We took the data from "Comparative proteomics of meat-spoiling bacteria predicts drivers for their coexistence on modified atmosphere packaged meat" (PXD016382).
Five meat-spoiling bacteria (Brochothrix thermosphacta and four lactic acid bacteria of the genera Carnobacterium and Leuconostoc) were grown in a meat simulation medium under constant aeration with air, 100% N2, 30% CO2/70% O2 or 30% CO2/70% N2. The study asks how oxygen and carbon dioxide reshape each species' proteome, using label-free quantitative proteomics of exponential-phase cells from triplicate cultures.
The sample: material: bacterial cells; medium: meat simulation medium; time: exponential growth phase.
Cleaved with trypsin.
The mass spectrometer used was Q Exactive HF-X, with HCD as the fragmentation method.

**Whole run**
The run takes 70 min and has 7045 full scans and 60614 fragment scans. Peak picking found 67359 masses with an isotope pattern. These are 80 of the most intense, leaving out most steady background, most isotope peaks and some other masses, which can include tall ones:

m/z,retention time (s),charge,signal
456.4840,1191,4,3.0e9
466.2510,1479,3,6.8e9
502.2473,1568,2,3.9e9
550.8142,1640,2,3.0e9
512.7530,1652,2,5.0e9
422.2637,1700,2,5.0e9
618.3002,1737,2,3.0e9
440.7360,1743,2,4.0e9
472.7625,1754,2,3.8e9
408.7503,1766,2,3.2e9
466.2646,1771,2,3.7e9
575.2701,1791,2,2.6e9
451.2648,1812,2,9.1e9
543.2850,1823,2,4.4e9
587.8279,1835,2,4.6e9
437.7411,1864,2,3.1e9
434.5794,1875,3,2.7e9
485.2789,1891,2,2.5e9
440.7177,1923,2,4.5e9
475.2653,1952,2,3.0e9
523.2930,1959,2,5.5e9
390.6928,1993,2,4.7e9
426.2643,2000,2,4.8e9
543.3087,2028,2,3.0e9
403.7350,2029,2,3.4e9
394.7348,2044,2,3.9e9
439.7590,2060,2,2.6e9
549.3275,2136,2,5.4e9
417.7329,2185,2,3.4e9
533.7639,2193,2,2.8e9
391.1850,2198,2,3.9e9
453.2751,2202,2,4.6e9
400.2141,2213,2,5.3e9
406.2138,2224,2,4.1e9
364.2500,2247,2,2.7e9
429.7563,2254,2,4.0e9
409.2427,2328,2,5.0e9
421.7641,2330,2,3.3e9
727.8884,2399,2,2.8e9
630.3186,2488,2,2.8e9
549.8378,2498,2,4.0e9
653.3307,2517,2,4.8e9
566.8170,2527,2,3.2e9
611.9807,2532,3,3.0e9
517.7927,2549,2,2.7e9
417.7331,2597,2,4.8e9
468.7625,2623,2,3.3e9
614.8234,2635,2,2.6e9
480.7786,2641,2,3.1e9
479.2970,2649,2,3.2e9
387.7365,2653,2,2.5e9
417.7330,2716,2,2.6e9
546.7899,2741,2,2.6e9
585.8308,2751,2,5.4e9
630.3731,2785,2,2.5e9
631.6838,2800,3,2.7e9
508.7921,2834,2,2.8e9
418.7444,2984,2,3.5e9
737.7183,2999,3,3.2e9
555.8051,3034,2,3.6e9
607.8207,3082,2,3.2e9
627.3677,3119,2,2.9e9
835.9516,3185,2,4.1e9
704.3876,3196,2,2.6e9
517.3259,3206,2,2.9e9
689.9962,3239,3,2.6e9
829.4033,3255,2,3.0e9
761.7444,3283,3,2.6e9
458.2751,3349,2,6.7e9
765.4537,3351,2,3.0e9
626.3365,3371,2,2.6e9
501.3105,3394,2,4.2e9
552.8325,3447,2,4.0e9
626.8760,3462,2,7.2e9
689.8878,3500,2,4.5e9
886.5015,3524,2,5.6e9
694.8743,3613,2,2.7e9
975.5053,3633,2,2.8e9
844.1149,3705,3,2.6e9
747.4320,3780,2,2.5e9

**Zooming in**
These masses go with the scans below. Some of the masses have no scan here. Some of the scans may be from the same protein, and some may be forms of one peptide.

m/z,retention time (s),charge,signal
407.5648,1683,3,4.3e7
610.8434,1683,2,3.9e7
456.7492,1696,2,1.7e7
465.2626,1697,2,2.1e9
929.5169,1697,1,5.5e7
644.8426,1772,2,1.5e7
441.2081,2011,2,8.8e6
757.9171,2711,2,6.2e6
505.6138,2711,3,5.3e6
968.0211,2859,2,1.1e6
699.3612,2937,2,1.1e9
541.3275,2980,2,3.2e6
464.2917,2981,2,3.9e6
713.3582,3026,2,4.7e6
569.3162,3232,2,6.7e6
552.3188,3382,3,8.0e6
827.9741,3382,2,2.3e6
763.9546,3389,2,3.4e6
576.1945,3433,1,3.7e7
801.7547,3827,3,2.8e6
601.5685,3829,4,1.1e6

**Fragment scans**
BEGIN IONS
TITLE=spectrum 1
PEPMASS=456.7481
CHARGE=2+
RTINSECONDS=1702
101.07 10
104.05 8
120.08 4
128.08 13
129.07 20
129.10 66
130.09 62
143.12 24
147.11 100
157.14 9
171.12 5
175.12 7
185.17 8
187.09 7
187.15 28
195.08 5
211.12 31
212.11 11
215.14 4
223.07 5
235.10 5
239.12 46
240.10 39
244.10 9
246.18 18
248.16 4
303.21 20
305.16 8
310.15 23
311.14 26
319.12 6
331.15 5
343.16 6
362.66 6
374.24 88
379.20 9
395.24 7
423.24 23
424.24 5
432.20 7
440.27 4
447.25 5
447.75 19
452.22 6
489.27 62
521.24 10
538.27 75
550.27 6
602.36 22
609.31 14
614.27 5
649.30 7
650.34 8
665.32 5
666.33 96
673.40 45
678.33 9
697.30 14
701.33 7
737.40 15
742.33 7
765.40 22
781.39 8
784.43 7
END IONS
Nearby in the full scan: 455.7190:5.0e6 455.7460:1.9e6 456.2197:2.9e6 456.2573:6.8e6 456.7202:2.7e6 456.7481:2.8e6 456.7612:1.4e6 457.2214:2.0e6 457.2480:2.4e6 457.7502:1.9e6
Likeliest peptide: (-17.03)-QQAIDAGVK, probability 0.99
From: Universal stress protein (C122C_1532, A0A9Q3STZ4)
Fragment assignments: y1 = 147.11, y2 = 246.18, y3 = 303.21, y4 = 374.24, y5 = 489.27, y6 = 602.36, y7 = 673.40, b2 = 240.10, b3 = 311.14, y1-H2O = 129.10, y1-NH3 = 130.09, y8-NH3 = 784.43, b2-NH3 = 223.07, b5-H2O = 521.24, b7-H2O = 649.30, a2 = 212.11, parent-H2O²⁺ = 447.75, int AG = 129.07, int DAG = 244.10, int DAGV = 343.16, imm. Q = 101.07

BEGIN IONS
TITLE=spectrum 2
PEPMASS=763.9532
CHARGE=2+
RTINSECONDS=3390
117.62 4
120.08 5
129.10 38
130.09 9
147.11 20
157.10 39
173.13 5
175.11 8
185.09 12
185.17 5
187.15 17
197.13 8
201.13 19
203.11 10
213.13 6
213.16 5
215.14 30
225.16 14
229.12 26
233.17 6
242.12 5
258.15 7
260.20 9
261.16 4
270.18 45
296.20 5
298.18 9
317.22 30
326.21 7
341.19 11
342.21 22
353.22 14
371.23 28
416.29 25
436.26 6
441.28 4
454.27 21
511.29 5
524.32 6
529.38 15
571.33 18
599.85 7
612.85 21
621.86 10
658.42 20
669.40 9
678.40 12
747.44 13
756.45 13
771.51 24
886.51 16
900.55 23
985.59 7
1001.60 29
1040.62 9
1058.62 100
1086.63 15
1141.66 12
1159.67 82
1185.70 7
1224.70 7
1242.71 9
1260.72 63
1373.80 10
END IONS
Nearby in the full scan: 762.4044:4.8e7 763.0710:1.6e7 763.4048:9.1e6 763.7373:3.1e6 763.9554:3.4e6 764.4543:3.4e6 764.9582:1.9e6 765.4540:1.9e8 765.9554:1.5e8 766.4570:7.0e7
Likeliest peptide: DIIVTVGDNVQILK, probability 0.90
From: ABC transporter ATP-binding protein (C122C_1324, A0A9Q3SXI7)
Fragment assignments: y1 = 147.11, y2 = 260.20, y8 = 886.51, y9 = 985.59, y10 = 1086.63, y11 = 1185.70, b2 = 229.12, b3 = 342.21, b4 = 441.28, y1-H2O = 129.10, y1-NH3 = 130.09, b5-H2O = 524.32, a2 = 201.13

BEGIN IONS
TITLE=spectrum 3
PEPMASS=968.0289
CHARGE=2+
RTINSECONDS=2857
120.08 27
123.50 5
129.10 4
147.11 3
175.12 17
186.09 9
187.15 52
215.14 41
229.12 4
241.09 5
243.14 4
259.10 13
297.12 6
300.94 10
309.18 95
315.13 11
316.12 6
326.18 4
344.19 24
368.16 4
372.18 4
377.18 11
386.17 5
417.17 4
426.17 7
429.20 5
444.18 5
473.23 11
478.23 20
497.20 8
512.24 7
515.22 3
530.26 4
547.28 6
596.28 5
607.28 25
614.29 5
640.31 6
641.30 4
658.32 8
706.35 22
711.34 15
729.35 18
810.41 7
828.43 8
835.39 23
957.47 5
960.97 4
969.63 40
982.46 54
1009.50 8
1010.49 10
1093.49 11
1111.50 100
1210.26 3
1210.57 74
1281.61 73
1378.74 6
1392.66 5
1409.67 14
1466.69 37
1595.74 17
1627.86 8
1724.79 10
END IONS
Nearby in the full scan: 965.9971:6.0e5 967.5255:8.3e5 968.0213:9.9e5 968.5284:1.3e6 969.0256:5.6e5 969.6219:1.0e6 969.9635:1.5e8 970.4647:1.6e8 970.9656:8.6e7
Likeliest peptide: no confident match

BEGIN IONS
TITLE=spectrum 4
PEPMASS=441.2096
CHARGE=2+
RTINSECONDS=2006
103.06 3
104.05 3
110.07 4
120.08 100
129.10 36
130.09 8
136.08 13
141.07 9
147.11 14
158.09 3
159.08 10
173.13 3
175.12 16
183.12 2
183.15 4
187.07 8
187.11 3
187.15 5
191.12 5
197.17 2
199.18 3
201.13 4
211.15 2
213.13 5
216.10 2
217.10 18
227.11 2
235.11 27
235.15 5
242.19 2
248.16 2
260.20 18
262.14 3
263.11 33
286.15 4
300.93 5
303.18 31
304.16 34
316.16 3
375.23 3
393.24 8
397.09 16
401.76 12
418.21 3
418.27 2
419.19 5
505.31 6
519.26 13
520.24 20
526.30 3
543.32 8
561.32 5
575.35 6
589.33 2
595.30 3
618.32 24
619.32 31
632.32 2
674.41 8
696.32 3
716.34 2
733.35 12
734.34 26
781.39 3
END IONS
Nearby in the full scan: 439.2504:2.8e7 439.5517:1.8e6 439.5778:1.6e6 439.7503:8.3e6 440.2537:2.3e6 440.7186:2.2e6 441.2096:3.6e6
Likeliest peptide: unassigned

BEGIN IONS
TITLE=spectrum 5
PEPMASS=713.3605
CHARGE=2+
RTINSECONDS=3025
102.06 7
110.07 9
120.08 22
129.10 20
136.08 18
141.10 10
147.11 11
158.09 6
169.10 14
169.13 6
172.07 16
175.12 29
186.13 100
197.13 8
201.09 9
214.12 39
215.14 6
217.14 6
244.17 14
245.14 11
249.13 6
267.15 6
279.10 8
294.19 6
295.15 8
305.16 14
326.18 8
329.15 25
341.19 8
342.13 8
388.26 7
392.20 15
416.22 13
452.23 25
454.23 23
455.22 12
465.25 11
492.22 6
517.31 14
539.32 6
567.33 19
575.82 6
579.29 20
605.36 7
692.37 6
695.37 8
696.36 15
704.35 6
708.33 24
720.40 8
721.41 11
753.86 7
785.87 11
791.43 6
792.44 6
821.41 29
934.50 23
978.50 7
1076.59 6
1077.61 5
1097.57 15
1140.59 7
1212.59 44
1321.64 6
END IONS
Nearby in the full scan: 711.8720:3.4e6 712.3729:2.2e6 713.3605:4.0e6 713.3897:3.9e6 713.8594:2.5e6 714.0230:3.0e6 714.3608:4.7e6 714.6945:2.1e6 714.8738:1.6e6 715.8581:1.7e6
Likeliest peptide: NVDYLIEYGS(+27.99)PK, probability 0.90
From: Universal stress protein (C122C_1532, A0A9Q3STZ4)
Fragment assignments: y1 = 147.11, y2 = 244.17, y4 = 416.22, y5 = 579.29, y6 = 708.33, y7 = 821.41, y8 = 934.50, y9 = 1097.57, y10 = 1212.59, b2 = 214.12, b3 = 329.15, b4 = 492.22, y1-H2O = 129.10, y3-H2O = 341.19, a2 = 186.13, parent-H2O²⁺ = 704.35, int DY = 279.10, imm. E = 102.06, imm. Y = 136.08

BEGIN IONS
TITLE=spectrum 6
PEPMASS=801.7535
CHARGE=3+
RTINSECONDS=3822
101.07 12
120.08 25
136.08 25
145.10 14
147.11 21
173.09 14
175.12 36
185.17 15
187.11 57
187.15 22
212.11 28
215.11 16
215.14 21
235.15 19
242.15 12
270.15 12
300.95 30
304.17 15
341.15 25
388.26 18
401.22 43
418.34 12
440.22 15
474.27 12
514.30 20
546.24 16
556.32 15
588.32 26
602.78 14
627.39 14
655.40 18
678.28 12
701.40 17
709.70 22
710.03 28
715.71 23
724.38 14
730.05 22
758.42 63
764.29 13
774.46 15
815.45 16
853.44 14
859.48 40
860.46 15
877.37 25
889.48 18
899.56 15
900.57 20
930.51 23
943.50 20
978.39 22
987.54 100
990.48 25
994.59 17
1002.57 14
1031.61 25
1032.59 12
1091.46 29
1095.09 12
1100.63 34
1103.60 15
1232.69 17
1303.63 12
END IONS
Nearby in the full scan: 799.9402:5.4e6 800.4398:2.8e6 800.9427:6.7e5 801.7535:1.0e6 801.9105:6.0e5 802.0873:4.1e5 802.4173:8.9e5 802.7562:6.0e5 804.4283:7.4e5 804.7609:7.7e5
Likeliest peptide: DVPNEVNADIIVIGATGLNAVER and an aluminium ion in place of three protons (+23.958 Da), position not fixed by the fragments, probability 0.90
From: Universal stress protein (C122C_1532, A0A9Q3STZ4)
Fragment assignments: y1 = 175.12, y2 = 304.17, y4 = 474.27, y5 = 588.32, y6 = 701.40, y7 = 758.42, y8 = 859.48, y9 = 930.51, y10 = 987.54, y11 = 1100.63, y21²⁺ = 1095.09, b2 = 215.11, b6 = 678.28, b9 = 978.39, b10 = 1091.46, b12 = 1303.63, a2 = 187.11, int IGA = 242.15

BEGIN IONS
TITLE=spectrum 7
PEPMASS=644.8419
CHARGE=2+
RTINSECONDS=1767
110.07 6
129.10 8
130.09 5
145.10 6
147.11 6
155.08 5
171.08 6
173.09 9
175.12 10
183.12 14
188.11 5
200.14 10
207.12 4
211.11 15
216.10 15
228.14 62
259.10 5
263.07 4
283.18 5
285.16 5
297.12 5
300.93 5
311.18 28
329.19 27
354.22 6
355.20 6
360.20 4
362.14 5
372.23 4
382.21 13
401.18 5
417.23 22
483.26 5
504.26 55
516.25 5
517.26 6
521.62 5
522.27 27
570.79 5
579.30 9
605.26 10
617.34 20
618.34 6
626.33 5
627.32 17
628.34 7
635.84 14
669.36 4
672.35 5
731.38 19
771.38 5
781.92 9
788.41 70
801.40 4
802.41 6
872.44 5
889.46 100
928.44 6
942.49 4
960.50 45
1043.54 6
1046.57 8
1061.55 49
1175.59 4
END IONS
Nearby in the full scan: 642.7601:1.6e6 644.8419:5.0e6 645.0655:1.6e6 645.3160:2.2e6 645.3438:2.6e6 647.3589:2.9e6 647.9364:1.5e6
Likeliest peptide: LNTATGNLSGGQR, probability 0.99
From: ABC transporter ATP-binding protein (C122C_1324, A0A9Q3SXI7)
Fragment assignments: y1 = 175.12, y3 = 360.20, y4 = 417.23, y5 = 504.26, y6 = 617.34, y7 = 731.38, y8 = 788.41, y9 = 889.46, y10 = 960.50, y11 = 1061.55, y12 = 1175.59, b2 = 228.14, b3 = 329.19, y8-NH3 = 771.38, y9-NH3 = 872.44, y10-H2O = 942.49, y11-H2O = 1043.54, y11-H2O²⁺ = 522.27, y12-H2O²⁺ = 579.30, b2-NH3 = 211.11, b3-H2O = 311.18, b4-H2O = 382.21, b5-H2O = 483.26, a2 = 200.14, parent-H2O²⁺ = 635.84, int TA-CO = 145.10, int TA-H2O = 155.08, int TA = 173.09, int NT-CO = 188.11, int NT = 216.10, int GNL = 285.16

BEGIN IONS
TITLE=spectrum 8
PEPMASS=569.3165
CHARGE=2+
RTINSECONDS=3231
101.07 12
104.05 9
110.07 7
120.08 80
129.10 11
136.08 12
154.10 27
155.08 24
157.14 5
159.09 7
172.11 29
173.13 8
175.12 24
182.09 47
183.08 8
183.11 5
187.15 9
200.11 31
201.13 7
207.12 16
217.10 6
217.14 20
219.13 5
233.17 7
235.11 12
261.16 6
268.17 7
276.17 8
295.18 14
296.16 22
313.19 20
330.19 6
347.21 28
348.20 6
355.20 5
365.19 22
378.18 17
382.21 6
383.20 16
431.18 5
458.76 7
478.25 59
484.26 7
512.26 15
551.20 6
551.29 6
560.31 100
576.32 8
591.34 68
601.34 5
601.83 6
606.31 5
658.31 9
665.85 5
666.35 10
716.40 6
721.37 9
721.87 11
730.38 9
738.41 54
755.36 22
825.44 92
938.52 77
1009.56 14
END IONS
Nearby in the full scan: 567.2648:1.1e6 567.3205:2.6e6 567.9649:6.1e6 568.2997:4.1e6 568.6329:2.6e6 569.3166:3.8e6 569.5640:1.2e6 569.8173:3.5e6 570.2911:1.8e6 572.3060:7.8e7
Likeliest peptide: QALSFLMATR, probability 0.99
From: ABC transporter ATP-binding protein (C122C_1324, A0A9Q3SXI7)
Fragment assignments: y1 = 175.12, y2 = 276.17, y3 = 347.21, y4 = 478.25, y5 = 591.34, y6 = 738.41, y7 = 825.44, y8 = 938.52, y9 = 1009.56, b2 = 200.11, b3 = 313.19, y3-NH3 = 330.19, y6-NH3 = 721.37, b2-H2O = 182.09, b2-NH3 = 183.08, b3-H2O = 295.18, b3-NH3 = 296.16, b4-H2O = 382.21, b4-NH3 = 383.20, a1 = 101.07, a2 = 172.11, parent-H2O²⁺ = 560.31, int LS-CO = 173.13, int LS-H2O = 183.11, int LS = 201.13, int SF-CO = 207.12, int FL-CO = 233.17, int SF = 235.11, int FL = 261.16, int LSF = 348.20, imm. M = 104.05, imm. F = 120.08

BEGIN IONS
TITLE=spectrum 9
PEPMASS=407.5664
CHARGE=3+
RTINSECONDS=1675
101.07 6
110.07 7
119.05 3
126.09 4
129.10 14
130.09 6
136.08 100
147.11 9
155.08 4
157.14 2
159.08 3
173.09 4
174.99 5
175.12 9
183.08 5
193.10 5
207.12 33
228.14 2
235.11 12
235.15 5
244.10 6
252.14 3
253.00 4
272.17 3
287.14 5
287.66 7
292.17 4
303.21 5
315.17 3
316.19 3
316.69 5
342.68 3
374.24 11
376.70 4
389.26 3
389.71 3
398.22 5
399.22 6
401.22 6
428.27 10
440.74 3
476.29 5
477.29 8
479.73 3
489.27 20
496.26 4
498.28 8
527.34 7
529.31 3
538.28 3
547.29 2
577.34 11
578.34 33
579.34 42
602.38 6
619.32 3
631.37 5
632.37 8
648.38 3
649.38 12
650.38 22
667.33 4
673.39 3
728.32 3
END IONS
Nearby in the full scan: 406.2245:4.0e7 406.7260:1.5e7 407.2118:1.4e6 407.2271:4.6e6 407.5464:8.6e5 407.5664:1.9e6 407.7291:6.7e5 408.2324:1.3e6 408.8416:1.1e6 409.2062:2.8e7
Against scan 1, the neutral mass is about 308.20 Da heavier. The peaks in common include that scan's y1, y3, y4, y5 and y7.
Likeliest peptide: YKQQAIDAGVK, probability 0.99
From: Universal stress protein (C122C_1532, A0A9Q3STZ4)
Fragment assignments: y1 = 147.11, y3 = 303.21, y4 = 374.24, y5 = 489.27, y7 = 673.39, y10²⁺ = 529.31, b2 = 292.17, y1-H2O = 129.10, y1-NH3 = 130.09, int AGV = 228.14, int DAG = 244.10, imm. Q = 101.07, imm. Y = 136.08
Apparently also in the isolation window: YATSTLR [z=2] - y1 = 175.12, b2 = 235.11, y3 = 389.26, y4 = 476.29, y5 = 577.34, y6 = 648.38

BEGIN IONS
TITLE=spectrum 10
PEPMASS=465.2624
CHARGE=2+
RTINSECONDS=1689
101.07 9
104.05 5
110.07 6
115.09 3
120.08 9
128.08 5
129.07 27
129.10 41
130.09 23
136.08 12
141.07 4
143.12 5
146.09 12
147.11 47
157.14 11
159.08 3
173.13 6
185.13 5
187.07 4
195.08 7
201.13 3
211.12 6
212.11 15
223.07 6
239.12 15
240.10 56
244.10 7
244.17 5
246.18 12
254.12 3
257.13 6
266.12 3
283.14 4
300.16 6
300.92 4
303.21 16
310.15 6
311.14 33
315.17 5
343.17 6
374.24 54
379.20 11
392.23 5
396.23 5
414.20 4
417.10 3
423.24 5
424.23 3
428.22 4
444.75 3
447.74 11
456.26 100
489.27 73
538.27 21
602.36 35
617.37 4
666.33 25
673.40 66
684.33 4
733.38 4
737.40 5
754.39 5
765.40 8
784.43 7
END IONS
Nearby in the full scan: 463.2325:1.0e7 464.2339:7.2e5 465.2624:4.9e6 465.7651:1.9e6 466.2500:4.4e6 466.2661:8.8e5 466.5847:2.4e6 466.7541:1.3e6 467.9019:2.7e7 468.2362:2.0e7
Against scan 1, the neutral mass is about 17.03 Da heavier. Shared peaks include that scan's y1, y2, y3, y4, y5, y6 and y7. Moved by the same mass: that scan's b2 to 257.13.
Likeliest peptide: QQAIDAGVK, probability 0.99
From: Universal stress protein (C122C_1532, A0A9Q3STZ4)
Fragment assignments: y1 = 147.11, y2 = 246.18, y3 = 303.21, y4 = 374.24, y5 = 489.27, y6 = 602.36, y7 = 673.40, b2 = 257.13, y1-H2O = 129.10, y1-NH3 = 130.09, y8-NH3 = 784.43, b2-H2O = 239.12, b2-NH3 = 240.10, b3-H2O = 310.15, b3-NH3 = 311.14, b4-H2O = 423.24, b4-NH3 = 424.23, b5-H2O = 538.27, b7-H2O = 666.33, b8-H2O = 765.40, a1 = 101.07, parent-H2O²⁺ = 456.26, int AG = 129.07, int AI-CO = 157.14, int DA-CO = 159.08, int AI = 185.13, int DA = 187.07, int DAG = 244.10, int AID = 300.16, int DAGV = 343.17, int QAID = 428.22

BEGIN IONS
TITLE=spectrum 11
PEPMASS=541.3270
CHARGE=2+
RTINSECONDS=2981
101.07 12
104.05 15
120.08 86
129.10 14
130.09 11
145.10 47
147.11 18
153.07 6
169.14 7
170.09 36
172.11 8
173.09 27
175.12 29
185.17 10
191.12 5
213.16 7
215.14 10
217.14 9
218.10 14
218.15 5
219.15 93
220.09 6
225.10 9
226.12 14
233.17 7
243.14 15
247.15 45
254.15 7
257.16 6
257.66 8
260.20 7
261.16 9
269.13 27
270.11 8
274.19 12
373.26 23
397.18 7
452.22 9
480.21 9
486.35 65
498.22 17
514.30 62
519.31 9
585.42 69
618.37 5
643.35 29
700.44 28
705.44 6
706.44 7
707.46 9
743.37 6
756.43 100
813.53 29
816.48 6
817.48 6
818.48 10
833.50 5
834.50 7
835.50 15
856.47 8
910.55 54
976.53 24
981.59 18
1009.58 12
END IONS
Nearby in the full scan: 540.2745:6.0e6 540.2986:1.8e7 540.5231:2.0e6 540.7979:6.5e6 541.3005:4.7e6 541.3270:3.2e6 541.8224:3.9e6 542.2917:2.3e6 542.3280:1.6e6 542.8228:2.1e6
Likeliest peptide: unknown

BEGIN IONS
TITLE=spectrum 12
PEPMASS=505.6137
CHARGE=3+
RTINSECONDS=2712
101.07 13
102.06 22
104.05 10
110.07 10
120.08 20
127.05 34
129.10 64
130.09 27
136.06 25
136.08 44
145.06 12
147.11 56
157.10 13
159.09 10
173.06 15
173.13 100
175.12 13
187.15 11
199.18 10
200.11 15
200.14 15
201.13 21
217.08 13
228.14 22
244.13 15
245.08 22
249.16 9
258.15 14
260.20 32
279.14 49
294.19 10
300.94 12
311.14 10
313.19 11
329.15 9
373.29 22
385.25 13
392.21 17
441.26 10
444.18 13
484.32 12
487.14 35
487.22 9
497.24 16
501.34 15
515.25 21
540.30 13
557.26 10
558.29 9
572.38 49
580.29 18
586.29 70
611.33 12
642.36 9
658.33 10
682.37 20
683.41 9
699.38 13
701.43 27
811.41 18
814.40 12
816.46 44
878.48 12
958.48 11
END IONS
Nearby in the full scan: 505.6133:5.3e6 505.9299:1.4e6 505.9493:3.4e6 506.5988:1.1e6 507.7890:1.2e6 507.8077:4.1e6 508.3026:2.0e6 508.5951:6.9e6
Likeliest peptide: GDDKVALDEAQILK, probability 0.99
From: ABC transporter ATP-binding protein (C122C_1324, A0A9Q3SXI7)
Fragment assignments: y1 = 147.11, y2 = 260.20, y3 = 373.29, y3²⁺ = 187.15, y4 = 501.34, y5 = 572.38, y6 = 701.43, y7 = 816.46, b2 = 173.06, b5 = 515.25, b6 = 586.29, b7 = 699.38, b8 = 814.40, y1-H2O = 129.10, y1-NH3 = 130.09, y4-NH3 = 484.32, y6-H2O = 683.41, b5-H2O = 497.24, a2 = 145.06, int EAQ-H2O = 311.14, int AQI = 313.19, int EAQ = 329.15, int DEAQ = 444.18, imm. Q = 101.07, imm. E = 102.06
Apparently also in the isolation window: SIGVSNFEAAHLDR [z=3] - y1 = 175.12, b2 = 201.13, b3 = 258.15, y4 = 540.30, b6 = 558.29, y5 = 611.33, y6 = 682.37, y7 = 811.41, y8 = 958.48

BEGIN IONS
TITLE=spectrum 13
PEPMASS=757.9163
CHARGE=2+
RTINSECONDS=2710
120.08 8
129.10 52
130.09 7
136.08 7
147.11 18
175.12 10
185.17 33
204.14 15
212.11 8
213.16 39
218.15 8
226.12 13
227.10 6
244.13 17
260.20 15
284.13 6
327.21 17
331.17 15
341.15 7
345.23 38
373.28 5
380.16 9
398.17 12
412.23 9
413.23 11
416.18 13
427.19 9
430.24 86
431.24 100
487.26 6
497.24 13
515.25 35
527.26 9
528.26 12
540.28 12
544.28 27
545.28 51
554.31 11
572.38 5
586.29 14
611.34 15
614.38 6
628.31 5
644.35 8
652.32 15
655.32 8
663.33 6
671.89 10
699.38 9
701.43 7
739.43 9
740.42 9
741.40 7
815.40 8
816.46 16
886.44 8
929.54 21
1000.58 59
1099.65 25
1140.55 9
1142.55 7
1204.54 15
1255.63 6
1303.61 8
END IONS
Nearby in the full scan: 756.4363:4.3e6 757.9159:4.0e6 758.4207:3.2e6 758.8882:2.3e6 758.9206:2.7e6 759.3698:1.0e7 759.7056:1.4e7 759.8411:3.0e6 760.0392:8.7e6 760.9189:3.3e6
Same neutral mass as scan 12, in a different charge state and at about the same time. Recurring here: that scan's b6, b7, y1, y2, y3, y5, y6 and y7.
Likeliest peptide: GDDKVALDEAQILK, probability 0.99
From: ABC transporter ATP-binding protein (C122C_1324, A0A9Q3SXI7)
Fragment assignments: y1 = 147.11, y2 = 260.20, y3 = 373.28, y5 = 572.38, y6 = 701.43, y7 = 816.46, y8 = 929.54, y9 = 1000.58, y10 = 1099.65, y11²⁺ = 614.38, y12²⁺ = 671.89, b4 = 416.18, b5 = 515.25, b6 = 586.29, b7 = 699.38, b11 = 1142.55, b12 = 1255.63, y1-H2O = 129.10, y1-NH3 = 130.09, b4-H2O = 398.17, b5-H2O = 497.24

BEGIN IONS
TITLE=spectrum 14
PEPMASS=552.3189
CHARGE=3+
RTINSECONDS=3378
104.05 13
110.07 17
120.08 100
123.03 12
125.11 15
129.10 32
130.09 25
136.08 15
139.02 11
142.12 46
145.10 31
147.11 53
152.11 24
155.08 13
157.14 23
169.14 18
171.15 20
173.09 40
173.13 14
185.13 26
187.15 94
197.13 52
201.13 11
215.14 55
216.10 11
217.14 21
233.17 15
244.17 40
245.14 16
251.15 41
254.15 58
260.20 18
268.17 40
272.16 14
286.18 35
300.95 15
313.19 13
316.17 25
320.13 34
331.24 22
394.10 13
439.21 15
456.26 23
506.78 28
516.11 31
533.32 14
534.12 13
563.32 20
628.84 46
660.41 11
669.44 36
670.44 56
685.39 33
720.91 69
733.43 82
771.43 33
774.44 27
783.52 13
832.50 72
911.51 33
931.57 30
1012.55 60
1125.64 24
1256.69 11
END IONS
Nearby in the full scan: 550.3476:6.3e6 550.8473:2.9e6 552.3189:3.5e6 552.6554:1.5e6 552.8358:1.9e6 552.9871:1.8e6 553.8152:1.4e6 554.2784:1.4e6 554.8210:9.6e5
Likeliest peptide: LTALMITHNLTDALK, probability 0.99
From: ABC transporter ATP-binding protein (C122C_1324, A0A9Q3SXI7)
Fragment assignments: y1 = 147.11, y2 = 260.20, y3 = 331.24, y6 = 660.41, y7 = 774.44, y8 = 911.51, y8²⁺ = 456.26, y9 = 1012.55, y9²⁺ = 506.78, y10 = 1125.64, y10²⁺ = 563.32, y11 = 1256.69, y11²⁺ = 628.84, y12²⁺ = 685.39, y13²⁺ = 720.91, y14²⁺ = 771.43, b2 = 215.14, b3 = 286.18, y1-H2O = 129.10, y1-NH3 = 130.09, b2-H2O = 197.13, b3-H2O = 268.17, a2 = 187.15, int TA-CO = 145.10, int TA-H2O = 155.08, int AL-CO = 157.14, int TA = 173.09, int AL = 185.13, int LM-CO = 217.14, int LM = 245.14, int ALM = 316.17, imm. M = 104.05, imm. H = 110.07

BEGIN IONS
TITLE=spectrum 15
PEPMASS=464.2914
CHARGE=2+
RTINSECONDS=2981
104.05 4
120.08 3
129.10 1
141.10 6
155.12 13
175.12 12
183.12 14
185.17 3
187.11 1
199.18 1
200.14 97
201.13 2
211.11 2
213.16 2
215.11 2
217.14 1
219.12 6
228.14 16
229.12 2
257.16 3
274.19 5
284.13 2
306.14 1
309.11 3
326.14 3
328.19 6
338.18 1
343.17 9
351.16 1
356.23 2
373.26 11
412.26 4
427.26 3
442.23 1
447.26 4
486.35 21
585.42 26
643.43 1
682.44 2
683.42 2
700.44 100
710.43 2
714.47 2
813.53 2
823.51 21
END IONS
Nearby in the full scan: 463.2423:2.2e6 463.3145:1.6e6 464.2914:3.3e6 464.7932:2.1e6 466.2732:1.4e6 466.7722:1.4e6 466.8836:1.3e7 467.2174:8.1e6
Likeliest peptide: NIDVLVVR, probability 0.99
From: Universal stress protein (C122C_1532, A0A9Q3STZ4)
Fragment assignments: y1 = 175.12, y2 = 274.19, y3 = 373.26, y4 = 486.35, y5 = 585.42, y6 = 700.44, y7 = 813.53, b2 = 228.14, b3 = 343.17, b4 = 442.23, y2-NH3 = 257.16, y3-NH3 = 356.23, y6-H2O = 682.44, y6-NH3 = 683.42, b2-NH3 = 211.11, b3-NH3 = 326.14, a2 = 200.14, int VL-CO = 185.17, int DV-CO = 187.11, int ID-CO = 201.13, int VL = 213.16, int DV = 215.11, int ID = 229.12, int IDV = 328.19, int DVLV = 427.26

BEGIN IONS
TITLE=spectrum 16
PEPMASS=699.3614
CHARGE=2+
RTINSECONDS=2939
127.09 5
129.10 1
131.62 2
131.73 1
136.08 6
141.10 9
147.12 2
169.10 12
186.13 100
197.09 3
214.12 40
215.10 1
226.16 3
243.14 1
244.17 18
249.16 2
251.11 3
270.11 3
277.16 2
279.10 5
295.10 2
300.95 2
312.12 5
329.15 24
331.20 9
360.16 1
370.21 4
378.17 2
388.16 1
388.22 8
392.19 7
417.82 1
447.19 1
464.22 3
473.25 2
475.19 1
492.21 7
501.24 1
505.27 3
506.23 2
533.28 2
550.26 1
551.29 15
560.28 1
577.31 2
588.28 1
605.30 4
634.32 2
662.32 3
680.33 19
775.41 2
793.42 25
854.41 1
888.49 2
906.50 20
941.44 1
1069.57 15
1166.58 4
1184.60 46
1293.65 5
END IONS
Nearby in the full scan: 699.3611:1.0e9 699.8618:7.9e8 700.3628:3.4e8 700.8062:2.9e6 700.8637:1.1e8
Relative to scan 5, this peptide measures about 28.00 Da lighter. The peaks in common include that scan's b2, b3, b4, y1 and y2. Shifted by that mass: scan 5's y4 to 388.22, y5 to 551.29, y6 to 680.33, y7 to 793.42, y8 to 906.50.
Likeliest peptide: NVDYLIEYGSPK, probability 0.99
From: Universal stress protein (C122C_1532, A0A9Q3STZ4)
Fragment assignments: y1 = 147.12, y2 = 244.17, y3 = 331.20, y4 = 388.22, y5 = 551.29, y6 = 680.33, y7 = 793.42, y8 = 906.50, y9 = 1069.57, y10 = 1184.60, b2 = 214.12, b3 = 329.15, b4 = 492.21, b5 = 605.30, y1-H2O = 129.10, y2-H2O = 226.16, y4-H2O = 370.21, y5-H2O = 533.28, y6-H2O = 662.32, y7-H2O = 775.41, y8-H2O = 888.49, y10-H2O = 1166.58, b2-NH3 = 197.09, b3-NH3 = 312.12, b4-NH3 = 475.19, b5-NH3 = 588.28, a2 = 186.13, a4 = 464.22, a5 = 577.31, int VD = 215.10, int IE = 243.14, int YL-CO = 249.16, int DY-CO = 251.11, int YL = 277.16, int DY = 279.10, int VDY = 378.17, int DYL = 392.19, int DYLI = 505.27, imm. Y = 136.08

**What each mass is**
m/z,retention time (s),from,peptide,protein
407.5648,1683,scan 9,YKQQAIDAGVK,Universal stress protein (A0A9Q3STZ4)
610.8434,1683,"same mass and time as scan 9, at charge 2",YKQQAIDAGVK,Universal stress protein (A0A9Q3STZ4)
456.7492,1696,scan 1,(-17.03)-QQAIDAGVK,Universal stress protein (A0A9Q3STZ4)
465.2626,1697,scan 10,QQAIDAGVK,Universal stress protein (A0A9Q3STZ4)
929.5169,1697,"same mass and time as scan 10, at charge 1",QQAIDAGVK,Universal stress protein (A0A9Q3STZ4)
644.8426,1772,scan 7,LNTATGNLSGGQR,ABC transporter ATP-binding protein (A0A9Q3SXI7)
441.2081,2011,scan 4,no label,-
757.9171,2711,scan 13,GDDKVALDEAQILK,ABC transporter ATP-binding protein (A0A9Q3SXI7)
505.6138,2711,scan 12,GDDKVALDEAQILK,ABC transporter ATP-binding protein (A0A9Q3SXI7)
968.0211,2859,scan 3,no label,-
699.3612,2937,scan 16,NVDYLIEYGSPK,Universal stress protein (A0A9Q3STZ4)
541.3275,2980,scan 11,no label,-
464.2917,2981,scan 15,NIDVLVVR,Universal stress protein (A0A9Q3STZ4)
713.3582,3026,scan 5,NVDYLIEYGS(+27.99)PK,Universal stress protein (A0A9Q3STZ4)
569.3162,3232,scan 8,QALSFLMATR,ABC transporter ATP-binding protein (A0A9Q3SXI7)
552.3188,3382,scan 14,LTALMITHNLTDALK,ABC transporter ATP-binding protein (A0A9Q3SXI7)
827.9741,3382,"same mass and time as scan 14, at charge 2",LTALMITHNLTDALK,ABC transporter ATP-binding protein (A0A9Q3SXI7)
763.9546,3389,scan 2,DIIVTVGDNVQILK,ABC transporter ATP-binding protein (A0A9Q3SXI7)
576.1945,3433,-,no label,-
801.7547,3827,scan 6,"DVPNEVNADIIVIGATGLNAVER, carrying an aluminium ion in place of three protons (+23.958 Da) at an undetermined site",Universal stress protein (A0A9Q3STZ4)
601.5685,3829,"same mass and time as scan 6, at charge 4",DVPNEVNADIIVIGATGLNAVER with an aluminium ion in place of three protons (+23.958 Da); the site is not settled,Universal stress protein (A0A9Q3STZ4)

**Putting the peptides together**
- Scans 1, 5, 6, 9, 10, 15 and 16: 5 peptides of Universal stress protein (C122C_1532, A0A9Q3STZ4). These scans cover residues 74-96, 102-124 and 139-146 of its 147 residues.
- Scans 2, 7, 8, 12, 13 and 14: 5 peptides of ABC transporter ATP-binding protein (C122C_1324, A0A9Q3SXI7). These scans cover residues 10-23, 143-165, 201-215 and 234-247 of its 251 residues.